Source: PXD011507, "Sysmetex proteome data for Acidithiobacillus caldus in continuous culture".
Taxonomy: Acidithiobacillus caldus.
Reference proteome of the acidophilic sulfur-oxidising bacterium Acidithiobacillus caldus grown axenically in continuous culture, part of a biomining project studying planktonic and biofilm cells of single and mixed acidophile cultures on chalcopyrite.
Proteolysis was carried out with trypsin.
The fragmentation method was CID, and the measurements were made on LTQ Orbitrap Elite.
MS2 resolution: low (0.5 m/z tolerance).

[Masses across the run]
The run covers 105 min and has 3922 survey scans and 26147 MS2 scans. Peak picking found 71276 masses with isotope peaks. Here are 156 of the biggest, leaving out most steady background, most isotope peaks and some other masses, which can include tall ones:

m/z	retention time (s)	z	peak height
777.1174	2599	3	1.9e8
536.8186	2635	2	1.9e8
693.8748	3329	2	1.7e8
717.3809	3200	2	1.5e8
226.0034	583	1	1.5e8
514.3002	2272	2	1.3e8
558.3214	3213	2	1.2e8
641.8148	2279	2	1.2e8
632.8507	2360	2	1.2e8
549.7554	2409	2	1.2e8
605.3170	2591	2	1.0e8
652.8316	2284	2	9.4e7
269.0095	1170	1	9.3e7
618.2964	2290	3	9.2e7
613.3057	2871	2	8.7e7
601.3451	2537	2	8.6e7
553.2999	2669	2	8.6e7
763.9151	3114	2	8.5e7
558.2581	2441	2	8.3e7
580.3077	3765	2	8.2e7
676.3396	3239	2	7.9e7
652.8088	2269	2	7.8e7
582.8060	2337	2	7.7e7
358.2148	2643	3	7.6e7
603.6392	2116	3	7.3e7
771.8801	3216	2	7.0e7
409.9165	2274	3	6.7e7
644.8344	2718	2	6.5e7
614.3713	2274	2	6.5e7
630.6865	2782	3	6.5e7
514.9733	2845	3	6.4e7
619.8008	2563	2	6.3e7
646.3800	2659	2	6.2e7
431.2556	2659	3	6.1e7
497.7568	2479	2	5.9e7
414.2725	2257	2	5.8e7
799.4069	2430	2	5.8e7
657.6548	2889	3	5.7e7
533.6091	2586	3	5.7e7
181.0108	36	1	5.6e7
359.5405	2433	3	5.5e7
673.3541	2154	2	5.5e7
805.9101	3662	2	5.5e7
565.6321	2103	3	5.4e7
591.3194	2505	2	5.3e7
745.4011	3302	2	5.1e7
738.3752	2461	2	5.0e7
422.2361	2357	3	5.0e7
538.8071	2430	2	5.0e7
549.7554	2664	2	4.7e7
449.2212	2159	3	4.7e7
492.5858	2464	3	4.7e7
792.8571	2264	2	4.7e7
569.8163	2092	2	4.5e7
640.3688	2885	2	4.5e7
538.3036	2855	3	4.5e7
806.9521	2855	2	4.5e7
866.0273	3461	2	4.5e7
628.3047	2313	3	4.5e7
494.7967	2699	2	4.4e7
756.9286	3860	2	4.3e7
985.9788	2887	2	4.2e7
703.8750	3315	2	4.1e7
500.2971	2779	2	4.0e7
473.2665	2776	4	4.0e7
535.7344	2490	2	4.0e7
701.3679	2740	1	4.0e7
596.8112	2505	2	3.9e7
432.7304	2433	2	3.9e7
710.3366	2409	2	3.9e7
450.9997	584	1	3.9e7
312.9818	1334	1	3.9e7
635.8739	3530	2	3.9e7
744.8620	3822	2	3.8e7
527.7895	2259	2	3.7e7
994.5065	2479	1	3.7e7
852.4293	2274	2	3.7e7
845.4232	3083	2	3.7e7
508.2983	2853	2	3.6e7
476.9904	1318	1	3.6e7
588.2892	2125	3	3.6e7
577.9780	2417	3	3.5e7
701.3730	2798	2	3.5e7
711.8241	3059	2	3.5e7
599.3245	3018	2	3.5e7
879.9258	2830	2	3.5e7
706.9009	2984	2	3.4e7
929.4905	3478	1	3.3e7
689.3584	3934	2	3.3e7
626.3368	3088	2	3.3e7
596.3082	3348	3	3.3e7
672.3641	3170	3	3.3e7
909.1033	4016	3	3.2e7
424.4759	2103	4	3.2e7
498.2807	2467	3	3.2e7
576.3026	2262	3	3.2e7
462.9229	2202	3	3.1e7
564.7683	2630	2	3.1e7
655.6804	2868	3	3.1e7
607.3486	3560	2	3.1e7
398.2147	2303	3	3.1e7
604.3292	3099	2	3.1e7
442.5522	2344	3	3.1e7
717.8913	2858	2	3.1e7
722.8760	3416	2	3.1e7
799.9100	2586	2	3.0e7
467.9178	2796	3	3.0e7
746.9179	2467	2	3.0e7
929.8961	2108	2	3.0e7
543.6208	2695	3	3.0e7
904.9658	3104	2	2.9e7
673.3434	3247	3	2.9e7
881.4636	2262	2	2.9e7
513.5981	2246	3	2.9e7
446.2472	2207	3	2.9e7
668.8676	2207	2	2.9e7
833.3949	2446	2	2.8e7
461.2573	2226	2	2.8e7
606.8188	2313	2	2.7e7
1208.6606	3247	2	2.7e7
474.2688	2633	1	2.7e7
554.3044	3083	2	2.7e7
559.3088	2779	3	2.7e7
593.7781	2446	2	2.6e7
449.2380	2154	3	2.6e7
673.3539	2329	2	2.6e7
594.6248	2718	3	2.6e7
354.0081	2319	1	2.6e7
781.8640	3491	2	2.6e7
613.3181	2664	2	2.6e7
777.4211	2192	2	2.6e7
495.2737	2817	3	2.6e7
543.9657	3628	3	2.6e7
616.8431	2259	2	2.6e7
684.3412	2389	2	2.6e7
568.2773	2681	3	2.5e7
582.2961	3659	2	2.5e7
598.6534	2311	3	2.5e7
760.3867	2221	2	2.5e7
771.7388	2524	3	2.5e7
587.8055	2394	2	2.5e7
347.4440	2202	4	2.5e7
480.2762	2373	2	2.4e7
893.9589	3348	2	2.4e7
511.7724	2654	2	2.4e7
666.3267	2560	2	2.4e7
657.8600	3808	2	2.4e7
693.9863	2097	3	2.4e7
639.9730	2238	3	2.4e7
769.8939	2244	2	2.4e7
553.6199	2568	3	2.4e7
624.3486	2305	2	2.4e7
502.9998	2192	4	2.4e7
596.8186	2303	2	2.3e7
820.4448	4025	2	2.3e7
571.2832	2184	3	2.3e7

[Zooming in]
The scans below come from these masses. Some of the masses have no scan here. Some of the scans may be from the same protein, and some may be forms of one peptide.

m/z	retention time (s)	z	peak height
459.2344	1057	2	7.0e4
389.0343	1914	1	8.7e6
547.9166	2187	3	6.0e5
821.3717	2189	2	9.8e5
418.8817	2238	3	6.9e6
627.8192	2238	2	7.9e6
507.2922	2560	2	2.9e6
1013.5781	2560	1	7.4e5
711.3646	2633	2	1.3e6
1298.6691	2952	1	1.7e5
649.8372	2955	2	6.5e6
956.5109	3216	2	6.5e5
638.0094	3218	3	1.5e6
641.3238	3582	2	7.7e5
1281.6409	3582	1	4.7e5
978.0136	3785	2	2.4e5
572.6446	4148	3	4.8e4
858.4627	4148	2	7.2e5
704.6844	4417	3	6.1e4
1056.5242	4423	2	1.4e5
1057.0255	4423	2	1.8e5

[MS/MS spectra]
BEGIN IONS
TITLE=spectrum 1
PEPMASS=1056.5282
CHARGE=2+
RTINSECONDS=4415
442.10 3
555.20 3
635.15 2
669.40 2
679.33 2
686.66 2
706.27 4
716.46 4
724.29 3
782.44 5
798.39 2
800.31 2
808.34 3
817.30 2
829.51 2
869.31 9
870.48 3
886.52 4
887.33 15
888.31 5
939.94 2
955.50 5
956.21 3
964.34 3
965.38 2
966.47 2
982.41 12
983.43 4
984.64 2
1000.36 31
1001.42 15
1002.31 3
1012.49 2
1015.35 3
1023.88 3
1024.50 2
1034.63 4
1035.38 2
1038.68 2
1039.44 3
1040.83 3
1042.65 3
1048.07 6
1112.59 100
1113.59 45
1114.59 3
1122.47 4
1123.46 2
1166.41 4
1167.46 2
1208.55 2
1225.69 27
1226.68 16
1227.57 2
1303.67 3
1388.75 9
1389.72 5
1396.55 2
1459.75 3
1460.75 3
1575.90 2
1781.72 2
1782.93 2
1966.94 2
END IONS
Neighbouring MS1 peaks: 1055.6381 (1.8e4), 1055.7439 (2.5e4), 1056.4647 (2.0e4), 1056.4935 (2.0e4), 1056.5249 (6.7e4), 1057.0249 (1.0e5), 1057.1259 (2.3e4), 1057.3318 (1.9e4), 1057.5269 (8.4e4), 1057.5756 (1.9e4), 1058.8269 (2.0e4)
Fragment assignments: y7 = 716.46, y8 +L = 829.51, y9 +G = 886.52, y11 +PE = 1112.59, y12 +L = 1225.69, y13 +Y = 1388.75, y14 +A = 1459.75, y18^2 = 955.50, b7 = 724.29, b8 +Y = 887.33, b9 +L = 1000.36, b13 = 1396.55, b17 = 1781.72, b6-18 = 635.15, b7-18 = 706.27, b8-18 = 869.31, b9-18 = 982.41, b11-18 = 1208.55, b8-18 isotope = 870.48, b8 isotope = 888.31, b9-18 isotope = 983.43, b9 isotope = 1001.42, y11 isotope = 1113.59, y12 isotope = 1226.68, y13 isotope = 1389.72, y14 isotope = 1460.75
Rank 1: SDFGMDAYLPEGLSNAIAIK (prob. 0.99)

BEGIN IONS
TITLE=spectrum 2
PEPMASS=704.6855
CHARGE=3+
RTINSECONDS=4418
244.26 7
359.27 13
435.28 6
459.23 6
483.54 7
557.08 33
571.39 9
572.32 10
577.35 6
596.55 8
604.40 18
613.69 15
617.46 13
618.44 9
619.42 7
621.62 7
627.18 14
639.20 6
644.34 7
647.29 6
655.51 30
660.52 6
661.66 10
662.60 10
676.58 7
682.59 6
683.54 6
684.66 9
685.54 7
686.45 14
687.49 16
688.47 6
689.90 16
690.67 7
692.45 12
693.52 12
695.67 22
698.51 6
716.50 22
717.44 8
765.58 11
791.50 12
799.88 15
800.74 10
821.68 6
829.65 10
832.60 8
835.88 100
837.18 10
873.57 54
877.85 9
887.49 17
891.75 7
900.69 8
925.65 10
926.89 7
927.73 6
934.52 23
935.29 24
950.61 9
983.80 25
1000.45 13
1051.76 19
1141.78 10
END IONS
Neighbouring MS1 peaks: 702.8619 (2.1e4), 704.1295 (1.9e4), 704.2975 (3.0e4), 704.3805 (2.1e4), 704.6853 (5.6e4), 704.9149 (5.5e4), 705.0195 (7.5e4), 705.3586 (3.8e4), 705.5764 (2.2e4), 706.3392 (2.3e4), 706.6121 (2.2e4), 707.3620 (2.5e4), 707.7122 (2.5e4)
The same neutral mass as scan 1, in a different charge state and at about the same time. Recurring here: scan 1's b8, b9, y7 and y8.
Fragment assignments: y7 = 716.50, y8 +L = 829.65, y11^2 +PEG = 557.08, b8 = 887.49, b9 +L = 1000.45, b17^2 = 891.75, b19^2 +AI = 983.80, y7-18 = 698.51, b13-18^2 = 689.90, y12^2 or b11^2 = 613.69, y7 isotope = 717.44
Rank 1: SDFGMDAYLPEGLSNAIAIK (prob. 0.60); another sequence or form (prob. 0.40)

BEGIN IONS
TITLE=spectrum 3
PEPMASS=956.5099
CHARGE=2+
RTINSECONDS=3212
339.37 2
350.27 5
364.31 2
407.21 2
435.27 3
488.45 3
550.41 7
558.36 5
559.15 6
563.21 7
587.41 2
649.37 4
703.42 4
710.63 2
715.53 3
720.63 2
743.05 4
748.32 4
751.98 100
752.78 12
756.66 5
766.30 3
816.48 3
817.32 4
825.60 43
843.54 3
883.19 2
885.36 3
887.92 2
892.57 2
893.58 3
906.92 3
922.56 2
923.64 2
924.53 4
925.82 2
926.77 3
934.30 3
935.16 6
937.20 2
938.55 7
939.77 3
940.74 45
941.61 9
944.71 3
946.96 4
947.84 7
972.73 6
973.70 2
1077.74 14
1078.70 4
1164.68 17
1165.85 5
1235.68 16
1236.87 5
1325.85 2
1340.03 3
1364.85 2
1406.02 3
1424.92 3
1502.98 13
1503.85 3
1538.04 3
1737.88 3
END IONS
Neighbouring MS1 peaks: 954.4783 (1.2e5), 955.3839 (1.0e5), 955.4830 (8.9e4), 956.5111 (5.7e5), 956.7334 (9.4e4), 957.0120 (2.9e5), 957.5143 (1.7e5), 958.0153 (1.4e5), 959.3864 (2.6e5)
Fragment assignments: y4 = 488.45, y5 +V = 587.41, y6 +Q = 715.53, y7 +Q = 843.54, y8 +P = 940.74, y9 +H = 1077.74, y10 +S = 1164.68, y11 +A = 1235.68, y13 +GL = 1406.02, y14 +P = 1502.98, y14^2 = 751.98, y15^2 +F = 825.60, b9 = 972.73, b12 +PQQ = 1325.85, b13 +V = 1424.92, b14 +L = 1538.04, b16 +AE = 1737.88, y8-18 = 922.56, y8-17 = 923.64, a6 = 649.37, a9 = 944.71, p-18^2 = 947.84, y8 isotope = 941.61, b9 isotope = 973.70, y9 isotope = 1078.70, y10 isotope = 1165.85, y11 isotope = 1236.87, y14 isotope = 1503.85
Rank 1: VYFPGLASHPQQVLAER (prob. 0.99)

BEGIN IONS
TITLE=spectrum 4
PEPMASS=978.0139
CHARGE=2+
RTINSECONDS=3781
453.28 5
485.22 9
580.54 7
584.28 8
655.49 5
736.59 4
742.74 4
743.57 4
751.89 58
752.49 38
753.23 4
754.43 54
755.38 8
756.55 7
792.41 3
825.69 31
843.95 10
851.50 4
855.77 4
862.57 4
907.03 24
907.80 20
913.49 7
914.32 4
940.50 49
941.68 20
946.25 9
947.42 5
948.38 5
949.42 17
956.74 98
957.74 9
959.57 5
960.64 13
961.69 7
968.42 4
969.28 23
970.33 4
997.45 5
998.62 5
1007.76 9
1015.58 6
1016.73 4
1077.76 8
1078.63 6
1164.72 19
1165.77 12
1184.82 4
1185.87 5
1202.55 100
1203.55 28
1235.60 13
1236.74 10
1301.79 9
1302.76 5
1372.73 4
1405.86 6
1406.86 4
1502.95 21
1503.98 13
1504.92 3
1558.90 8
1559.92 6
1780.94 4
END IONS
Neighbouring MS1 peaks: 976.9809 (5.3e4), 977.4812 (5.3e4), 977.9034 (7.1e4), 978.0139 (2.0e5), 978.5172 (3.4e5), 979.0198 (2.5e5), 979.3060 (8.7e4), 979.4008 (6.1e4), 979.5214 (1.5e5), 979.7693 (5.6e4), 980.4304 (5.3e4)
Relative to scan 3, this peptide measures about 43.01 Da heavier. The peaks in common include that scan's y8, y9, y10, y11, y13, y14, y14^2 and y15^2. Moved by the same mass: scan 3's b9 to 1015.58, b16 to 1780.94.
Fragment assignments: y8 = 940.50, y9 +H = 1077.76, y10 +S = 1164.72, y11 +A = 1235.60, y13 +GL = 1405.86, y14 +P = 1502.95, y14^2 = 751.89, y15^2 +F = 825.69, y16^2 +Y = 907.03, b3 +[Carbamyl]-VYF = 453.28, b9 = 1015.58, b16 = 1780.94, b9-18 = 997.45, p-18^2 = 969.28, y8 isotope = 941.68, b9 isotope = 1016.73, y9 isotope = 1078.63, y10 isotope = 1165.77, y11 isotope = 1236.74, y13 isotope = 1406.86, y14 isotope = 1503.98
Rank 1: [Carbamyl]-VYFPGLASHPQQVLAER (prob. 0.85); another sequence or form (prob. 0.15)

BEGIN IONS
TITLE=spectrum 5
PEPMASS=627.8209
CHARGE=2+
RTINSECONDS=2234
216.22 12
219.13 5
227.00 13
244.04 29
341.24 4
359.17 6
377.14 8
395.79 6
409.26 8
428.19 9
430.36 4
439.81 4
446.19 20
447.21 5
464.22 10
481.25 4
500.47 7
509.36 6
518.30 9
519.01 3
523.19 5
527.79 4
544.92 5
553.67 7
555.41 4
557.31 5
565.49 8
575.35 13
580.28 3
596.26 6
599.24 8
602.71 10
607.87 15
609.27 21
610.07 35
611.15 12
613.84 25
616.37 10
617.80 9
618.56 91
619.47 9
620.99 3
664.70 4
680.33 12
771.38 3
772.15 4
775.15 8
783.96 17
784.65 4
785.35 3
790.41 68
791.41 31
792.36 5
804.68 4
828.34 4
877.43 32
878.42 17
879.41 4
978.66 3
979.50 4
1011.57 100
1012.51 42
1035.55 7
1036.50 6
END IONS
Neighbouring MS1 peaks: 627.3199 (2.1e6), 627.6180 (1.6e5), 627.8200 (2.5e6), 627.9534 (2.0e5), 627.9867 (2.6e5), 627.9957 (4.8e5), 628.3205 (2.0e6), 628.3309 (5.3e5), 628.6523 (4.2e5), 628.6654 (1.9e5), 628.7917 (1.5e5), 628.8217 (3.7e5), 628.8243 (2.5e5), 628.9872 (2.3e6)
Fragment assignments: y3 +YAR = 409.26, y7 = 790.41, y7^2 = 395.79, y8 +S = 877.43, y9 +T = 978.66, y10 +G = 1035.55, y10^2 = 518.30, b2 +FA = 219.13, b4 +GT = 377.14, b5 +S = 464.22, b4-18 = 359.17, b5-18 = 446.19, b9-17 = 828.34, p-18^2 = 618.56, b5-18 isotope = 447.21, y7 isotope = 791.41, y8 isotope = 878.42
Rank 1: FAGTSPGNIYAR picked at isotope +1 (prob. 0.99)

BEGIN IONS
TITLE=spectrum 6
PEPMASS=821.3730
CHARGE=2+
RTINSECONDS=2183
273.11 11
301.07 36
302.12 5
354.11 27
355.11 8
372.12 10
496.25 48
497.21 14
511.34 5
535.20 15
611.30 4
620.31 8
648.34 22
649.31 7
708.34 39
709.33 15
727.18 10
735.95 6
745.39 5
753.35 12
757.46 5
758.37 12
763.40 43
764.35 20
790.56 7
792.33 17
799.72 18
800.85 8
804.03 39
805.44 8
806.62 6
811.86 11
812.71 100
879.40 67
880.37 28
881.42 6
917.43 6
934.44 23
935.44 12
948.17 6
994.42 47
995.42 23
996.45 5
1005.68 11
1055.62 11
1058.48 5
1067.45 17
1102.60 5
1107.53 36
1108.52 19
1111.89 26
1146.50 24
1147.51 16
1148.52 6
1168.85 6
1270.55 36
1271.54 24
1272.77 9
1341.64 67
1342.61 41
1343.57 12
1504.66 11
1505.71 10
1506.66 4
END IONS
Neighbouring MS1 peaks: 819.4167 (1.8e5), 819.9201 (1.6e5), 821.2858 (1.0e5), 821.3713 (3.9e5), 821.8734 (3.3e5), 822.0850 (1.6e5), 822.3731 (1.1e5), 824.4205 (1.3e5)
Fragment assignments: y4 = 496.25, y5 +D = 611.30, y6 +P = 708.34, y8 +GN = 879.40, y9 +D = 994.42, y10 +L = 1107.53, y11 +Y = 1270.55, y12 +A = 1341.64, y13 +Y = 1504.66, b2 +HY = 301.07, b3 +A = 372.12, b4 +Y = 535.20, b5 +L = 648.34, b6 +D = 763.40, b8 +GN = 934.44, b10 +PD = 1146.50, y7-17 = 805.44, b3-18 = 354.11, b6-18 = 745.39, b8-17 = 917.43, a2 = 273.11, a5 = 620.31, a7 = 792.33, p-18^2 = 812.71, y4 isotope = 497.21, b5 isotope = 649.31, y6 isotope = 709.33, b6 isotope = 764.35, y8 isotope = 880.37, b8 isotope = 935.44, y9 isotope = 995.42, y10 isotope = 1108.52, b10 isotope = 1147.51, y11 isotope = 1271.54, y12 isotope = 1342.61, y13 isotope = 1505.71
Rank 1: HYAYLDGNPDGTYR (prob. 0.99)

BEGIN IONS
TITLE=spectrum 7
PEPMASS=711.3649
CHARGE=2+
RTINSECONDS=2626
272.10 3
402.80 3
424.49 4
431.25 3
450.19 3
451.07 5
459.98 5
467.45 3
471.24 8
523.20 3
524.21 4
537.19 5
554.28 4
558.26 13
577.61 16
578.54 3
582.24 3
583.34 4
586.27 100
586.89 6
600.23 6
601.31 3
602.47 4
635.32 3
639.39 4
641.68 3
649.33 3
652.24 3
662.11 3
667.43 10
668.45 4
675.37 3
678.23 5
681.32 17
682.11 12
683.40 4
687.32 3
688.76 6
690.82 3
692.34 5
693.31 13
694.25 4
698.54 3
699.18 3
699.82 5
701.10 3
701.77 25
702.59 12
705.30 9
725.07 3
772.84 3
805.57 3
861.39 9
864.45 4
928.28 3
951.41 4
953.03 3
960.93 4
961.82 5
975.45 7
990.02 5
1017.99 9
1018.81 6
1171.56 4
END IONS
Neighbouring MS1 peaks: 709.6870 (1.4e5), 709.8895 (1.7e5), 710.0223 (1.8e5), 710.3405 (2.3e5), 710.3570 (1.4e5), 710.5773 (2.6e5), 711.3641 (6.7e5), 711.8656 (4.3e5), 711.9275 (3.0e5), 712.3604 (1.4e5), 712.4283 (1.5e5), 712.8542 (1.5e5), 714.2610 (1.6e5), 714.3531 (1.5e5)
Fragment assignments: y4 = 471.24, y5 +S = 558.26, y6 +F = 705.30, y8 +GV = 861.39, y9 +N = 975.45, y11 +PV = 1171.56, y11^2 = 586.27, b8 = 864.45, b9 +S = 951.41, y6-18 = 687.32, b6-18 = 600.23
Rank 1: SYPVNGVFSPAQR (prob. 0.99)

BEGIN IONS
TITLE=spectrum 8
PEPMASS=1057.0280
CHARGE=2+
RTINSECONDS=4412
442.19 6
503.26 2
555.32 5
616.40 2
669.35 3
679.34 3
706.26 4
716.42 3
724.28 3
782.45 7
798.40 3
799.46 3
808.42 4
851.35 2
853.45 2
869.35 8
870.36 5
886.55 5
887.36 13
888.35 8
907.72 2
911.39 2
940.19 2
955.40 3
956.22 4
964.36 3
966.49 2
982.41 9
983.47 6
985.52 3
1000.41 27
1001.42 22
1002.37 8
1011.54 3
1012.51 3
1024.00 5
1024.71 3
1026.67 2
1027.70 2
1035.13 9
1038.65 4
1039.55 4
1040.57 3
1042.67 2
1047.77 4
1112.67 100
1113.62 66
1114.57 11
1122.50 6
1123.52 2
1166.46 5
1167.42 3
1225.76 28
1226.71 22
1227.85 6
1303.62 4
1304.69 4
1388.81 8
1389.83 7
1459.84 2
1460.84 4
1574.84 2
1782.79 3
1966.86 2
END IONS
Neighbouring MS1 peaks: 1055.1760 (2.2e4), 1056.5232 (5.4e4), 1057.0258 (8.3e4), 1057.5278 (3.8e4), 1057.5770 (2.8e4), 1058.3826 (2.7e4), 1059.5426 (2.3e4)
Fragment assignments: y7 = 716.42, y9 +GL = 886.55, y11 +PE = 1112.67, y12 +L = 1225.76, y13 +Y = 1388.81, y14 +A = 1459.84, y15 +D = 1574.84, y16^2 +M = 853.45, b7 = 724.28, b8 +Y = 887.36, b9 +L = 1000.41, b7-18 = 706.26, b8-18 = 869.35, b9-18 = 982.41, b8 isotope = 888.35, b9-18 isotope = 983.47, y11 isotope = 1113.62, y12 isotope = 1226.71, y13 isotope = 1389.83
Rank 1: SDFGMDAYLPEGLSNAIAIK picked at isotope +1 (prob. 0.99)

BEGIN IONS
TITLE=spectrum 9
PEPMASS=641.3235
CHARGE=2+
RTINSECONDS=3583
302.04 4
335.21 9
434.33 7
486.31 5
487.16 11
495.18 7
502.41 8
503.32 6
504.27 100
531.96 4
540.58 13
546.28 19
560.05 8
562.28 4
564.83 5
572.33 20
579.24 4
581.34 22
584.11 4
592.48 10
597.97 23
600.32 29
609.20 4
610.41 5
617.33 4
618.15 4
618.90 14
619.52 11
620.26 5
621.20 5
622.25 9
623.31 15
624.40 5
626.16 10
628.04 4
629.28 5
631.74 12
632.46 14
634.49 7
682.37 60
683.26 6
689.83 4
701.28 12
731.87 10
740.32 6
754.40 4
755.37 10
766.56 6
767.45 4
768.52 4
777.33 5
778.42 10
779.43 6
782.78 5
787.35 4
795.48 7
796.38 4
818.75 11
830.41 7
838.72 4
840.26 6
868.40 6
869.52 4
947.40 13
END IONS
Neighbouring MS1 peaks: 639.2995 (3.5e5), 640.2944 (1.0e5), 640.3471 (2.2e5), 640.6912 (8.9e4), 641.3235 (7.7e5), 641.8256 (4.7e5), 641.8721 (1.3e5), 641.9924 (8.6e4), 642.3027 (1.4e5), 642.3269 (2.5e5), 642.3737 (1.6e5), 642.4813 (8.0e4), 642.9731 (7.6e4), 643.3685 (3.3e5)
Fragment assignments: y3 +STK = 335.21, y4 +V = 434.33, y5 +F = 581.34, y6 +T = 682.37, y7 +I = 795.48, y9^2 +PD = 504.27, b4 = 487.16, b5 +I = 600.32, b6 +T = 701.28, b8 +FV = 947.40, y7-17 = 778.42, b7-18 = 830.41, p-18^2 = 632.46, y7-17 isotope = 779.43, y7 isotope = 796.38
Rank 1: [Gln->pyro-Glu]-QYPDITFVSTK (prob. 0.99)

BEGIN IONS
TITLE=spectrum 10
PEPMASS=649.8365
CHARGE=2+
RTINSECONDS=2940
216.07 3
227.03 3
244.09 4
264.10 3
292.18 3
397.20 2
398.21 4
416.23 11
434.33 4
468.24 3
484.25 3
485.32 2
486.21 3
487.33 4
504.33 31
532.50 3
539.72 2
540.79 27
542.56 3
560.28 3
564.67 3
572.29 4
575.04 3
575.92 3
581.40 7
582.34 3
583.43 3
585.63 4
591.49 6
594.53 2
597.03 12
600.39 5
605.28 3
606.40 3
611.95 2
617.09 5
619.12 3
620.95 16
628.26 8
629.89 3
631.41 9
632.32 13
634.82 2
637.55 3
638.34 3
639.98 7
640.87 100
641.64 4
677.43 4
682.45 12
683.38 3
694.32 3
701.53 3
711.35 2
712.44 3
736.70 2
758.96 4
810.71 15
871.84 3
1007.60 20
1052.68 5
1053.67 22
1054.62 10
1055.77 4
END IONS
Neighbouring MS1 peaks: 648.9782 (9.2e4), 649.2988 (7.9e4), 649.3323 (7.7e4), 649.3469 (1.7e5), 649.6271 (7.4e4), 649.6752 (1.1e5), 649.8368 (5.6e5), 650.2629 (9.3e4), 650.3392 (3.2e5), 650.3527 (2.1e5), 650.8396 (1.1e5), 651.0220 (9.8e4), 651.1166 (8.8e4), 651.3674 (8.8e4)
Compared with scan 9, the neutral mass is about 17.03 Da heavier. Recurring here: that scan's y4, y5 and y6.
Fragment assignments: y4 = 434.33, y5 +F = 581.40, y6 +T = 682.45, y9 +PDI = 1007.60, b2 +QY = 292.18, y4-18 = 416.23, b4-18 = 486.21, b4-17 = 487.33, b5-17 = 600.39, a2 = 264.10, b4 or y9^2 = 504.33, p-18^2 = 640.87, y5 isotope = 582.34, y6 isotope = 683.38
Rank 1: QYPDITFVSTK (prob. 0.99)

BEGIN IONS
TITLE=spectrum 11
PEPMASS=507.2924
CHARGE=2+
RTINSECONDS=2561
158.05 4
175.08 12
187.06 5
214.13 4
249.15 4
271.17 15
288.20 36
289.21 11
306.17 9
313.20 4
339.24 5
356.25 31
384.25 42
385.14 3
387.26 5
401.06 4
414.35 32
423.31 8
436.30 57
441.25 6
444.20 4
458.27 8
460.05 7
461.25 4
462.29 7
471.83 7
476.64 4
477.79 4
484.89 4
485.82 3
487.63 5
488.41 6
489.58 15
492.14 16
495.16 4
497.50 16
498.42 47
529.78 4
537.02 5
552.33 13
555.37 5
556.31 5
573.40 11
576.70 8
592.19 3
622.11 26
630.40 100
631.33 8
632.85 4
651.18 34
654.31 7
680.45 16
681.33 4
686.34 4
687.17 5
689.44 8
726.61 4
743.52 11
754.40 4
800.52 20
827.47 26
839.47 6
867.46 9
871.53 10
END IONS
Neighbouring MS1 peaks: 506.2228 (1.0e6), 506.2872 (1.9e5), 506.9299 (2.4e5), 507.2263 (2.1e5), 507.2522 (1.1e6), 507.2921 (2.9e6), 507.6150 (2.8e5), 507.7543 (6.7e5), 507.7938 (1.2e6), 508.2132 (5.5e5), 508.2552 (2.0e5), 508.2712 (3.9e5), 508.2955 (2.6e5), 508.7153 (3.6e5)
Fragment assignments: y1 +R = 175.08, y2 +L = 288.20, y4 +GL = 458.27, y5 +D = 573.40, y6 +G = 630.40, y7 +I = 743.52, y8 +G = 800.52, y9 +A = 871.53, y9^2 = 436.30, y10^2 +A = 471.83, b3 +AAA = 214.13, b4 +G = 271.17, b5 +I = 384.25, b6 +G = 441.25, b10 = 839.47, y1-17 = 158.05, y5-18 = 555.37, b6-18 = 423.31, p-18^2 = 498.42, b5 isotope = 385.14, y6 isotope = 631.33
Rank 1: AAAGIGDGLLR (prob. 0.99)

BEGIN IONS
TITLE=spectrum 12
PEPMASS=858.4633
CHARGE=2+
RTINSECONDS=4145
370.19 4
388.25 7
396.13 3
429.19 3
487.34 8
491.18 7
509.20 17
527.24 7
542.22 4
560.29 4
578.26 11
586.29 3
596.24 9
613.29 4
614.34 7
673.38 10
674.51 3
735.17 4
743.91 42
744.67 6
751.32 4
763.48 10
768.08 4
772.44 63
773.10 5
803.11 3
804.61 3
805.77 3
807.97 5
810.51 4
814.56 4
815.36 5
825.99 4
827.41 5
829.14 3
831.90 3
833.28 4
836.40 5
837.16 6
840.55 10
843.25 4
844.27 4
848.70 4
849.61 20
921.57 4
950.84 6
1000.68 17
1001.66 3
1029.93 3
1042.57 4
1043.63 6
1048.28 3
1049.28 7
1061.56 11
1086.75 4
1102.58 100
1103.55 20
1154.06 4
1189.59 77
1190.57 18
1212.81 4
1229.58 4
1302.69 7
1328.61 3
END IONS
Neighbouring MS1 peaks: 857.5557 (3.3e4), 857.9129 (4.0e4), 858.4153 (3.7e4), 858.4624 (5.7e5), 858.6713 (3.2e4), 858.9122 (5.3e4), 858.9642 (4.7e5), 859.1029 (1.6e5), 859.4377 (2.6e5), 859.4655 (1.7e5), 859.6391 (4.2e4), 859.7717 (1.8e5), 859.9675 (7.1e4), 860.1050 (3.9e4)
Fragment assignments: y3 +QLK = 388.25, y4 +V = 487.34, y5 +W = 673.38, y9 = 1102.58, y10 +S = 1189.59, y11 +L = 1302.69, y13^2 +PS = 743.91, y14^2 +G = 772.44, y15^2 +A = 807.97, b6 = 527.24, b7 +S = 614.34, b11 = 1043.63, b12 +W = 1229.58, b13 +V = 1328.61, y3-18 = 370.19, y14-18^2 = 763.48, b5-18 = 396.13, b6-18 = 509.20, b7-18 = 596.24, a7 = 586.29, y7-18 or b9-18 = 840.55, p-18^2 = 849.61, y5 isotope = 674.51, y9 isotope = 1103.55, y10 isotope = 1190.57
Rank 1: TAGPSLSPFNAWVQLK (prob. 0.99)

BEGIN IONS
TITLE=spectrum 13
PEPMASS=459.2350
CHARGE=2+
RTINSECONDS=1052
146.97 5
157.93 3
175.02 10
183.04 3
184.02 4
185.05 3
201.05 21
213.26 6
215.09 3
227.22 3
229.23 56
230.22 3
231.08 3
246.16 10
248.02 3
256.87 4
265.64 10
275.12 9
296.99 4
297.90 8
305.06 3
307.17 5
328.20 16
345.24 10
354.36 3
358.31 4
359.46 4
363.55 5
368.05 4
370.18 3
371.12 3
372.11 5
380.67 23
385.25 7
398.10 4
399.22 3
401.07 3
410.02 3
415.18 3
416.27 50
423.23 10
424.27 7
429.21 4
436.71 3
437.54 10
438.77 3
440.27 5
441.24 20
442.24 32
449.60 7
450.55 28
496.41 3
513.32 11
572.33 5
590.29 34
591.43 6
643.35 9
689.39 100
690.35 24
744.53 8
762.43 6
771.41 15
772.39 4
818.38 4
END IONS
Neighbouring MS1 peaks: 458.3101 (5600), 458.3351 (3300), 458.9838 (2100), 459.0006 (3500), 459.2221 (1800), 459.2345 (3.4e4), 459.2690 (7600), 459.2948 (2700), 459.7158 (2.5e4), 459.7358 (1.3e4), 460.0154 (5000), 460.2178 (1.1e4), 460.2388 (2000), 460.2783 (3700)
Fragment assignments: y2 +KQ = 275.12, y5 +EGE = 590.29, y6 +V = 689.39, y6^2 = 345.24, y7 +E = 818.38, b2 +VE = 229.23, b3 +V = 328.20, b6 +EGE = 643.35, b7 +K = 771.41, y5-18 = 572.33, a2 = 201.05, a4 = 429.21, p-18^2 = 450.55, y5 isotope = 591.43, y6 isotope = 690.35, b7 isotope = 772.39
Rank 1: VEVEGEKQ (prob. 0.85); another sequence or form (prob. 0.15)

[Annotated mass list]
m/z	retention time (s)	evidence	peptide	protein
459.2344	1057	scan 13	VEVEGEKQ	Lipid/polyisoprenoid-binding YceI-like domain-containing protein (A0A1E7YTI2)
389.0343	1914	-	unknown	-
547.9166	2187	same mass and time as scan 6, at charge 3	HYAYLDGNPDGTYR	Lipid/polyisoprenoid-binding YceI-like domain-containing protein (A0A1E7YTI2)
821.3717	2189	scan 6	HYAYLDGNPDGTYR	Lipid/polyisoprenoid-binding YceI-like domain-containing protein (A0A1E7YTI2)
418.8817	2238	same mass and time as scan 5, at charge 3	FAGTSPGNIYAR picked at isotope +1	metZ
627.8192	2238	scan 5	FAGTSPGNIYAR picked at isotope +1	metZ
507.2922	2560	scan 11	AAAGIGDGLLR	metZ
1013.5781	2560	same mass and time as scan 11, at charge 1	AAAGIGDGLLR	metZ
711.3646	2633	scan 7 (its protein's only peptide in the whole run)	SYPVNGVFSPAQR	Xaa-Pro aminopeptidase (A0A1E7YUJ2) (rests on one peptide)
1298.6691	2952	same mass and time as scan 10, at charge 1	QYPDITFVSTK	Lipid/polyisoprenoid-binding YceI-like domain-containing protein (A0A1E7YTI2)
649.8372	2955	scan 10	QYPDITFVSTK	Lipid/polyisoprenoid-binding YceI-like domain-containing protein (A0A1E7YTI2)
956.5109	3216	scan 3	VYFPGLASHPQQVLAER	metZ
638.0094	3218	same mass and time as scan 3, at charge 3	VYFPGLASHPQQVLAER	metZ
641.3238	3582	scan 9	[Gln->pyro-Glu]-QYPDITFVSTK	Lipid/polyisoprenoid-binding YceI-like domain-containing protein (A0A1E7YTI2)
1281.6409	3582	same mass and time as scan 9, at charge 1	[Gln->pyro-Glu]-QYPDITFVSTK	Lipid/polyisoprenoid-binding YceI-like domain-containing protein (A0A1E7YTI2)
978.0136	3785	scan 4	[Carbamyl]-VYFPGLASHPQQVLAER	metZ
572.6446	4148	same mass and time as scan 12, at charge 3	TAGPSLSPFNAWVQLK	metZ
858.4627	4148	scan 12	TAGPSLSPFNAWVQLK	metZ
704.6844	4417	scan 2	SDFGMDAYLPEGLSNAIAIK (uncertain)	Lipid/polyisoprenoid-binding YceI-like domain-containing protein (A0A1E7YTI2), if the peptide is right
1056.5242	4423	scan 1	SDFGMDAYLPEGLSNAIAIK	Lipid/polyisoprenoid-binding YceI-like domain-containing protein (A0A1E7YTI2)
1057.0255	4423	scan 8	SDFGMDAYLPEGLSNAIAIK picked at isotope +1	Lipid/polyisoprenoid-binding YceI-like domain-containing protein (A0A1E7YTI2)

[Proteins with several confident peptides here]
- Scans 1, 6, 8, 9, 10 and 13: 4 peptides of Lipid/polyisoprenoid-binding YceI-like domain-containing protein (BAE27_12150, A0A1E7YTI2). These scans cover residues 28-41, 114-124 and 183-210 of its 210 residues. Scan 2 may belong here too.
- Scans 3, 4, 5, 11 and 12: 4 peptides of O-succinylhomoserine sulfhydrylase (metZ, A0A1E7YMC9). These scans cover residues 52-63, 242-257, 289-305 and 365-375 of its 406 residues.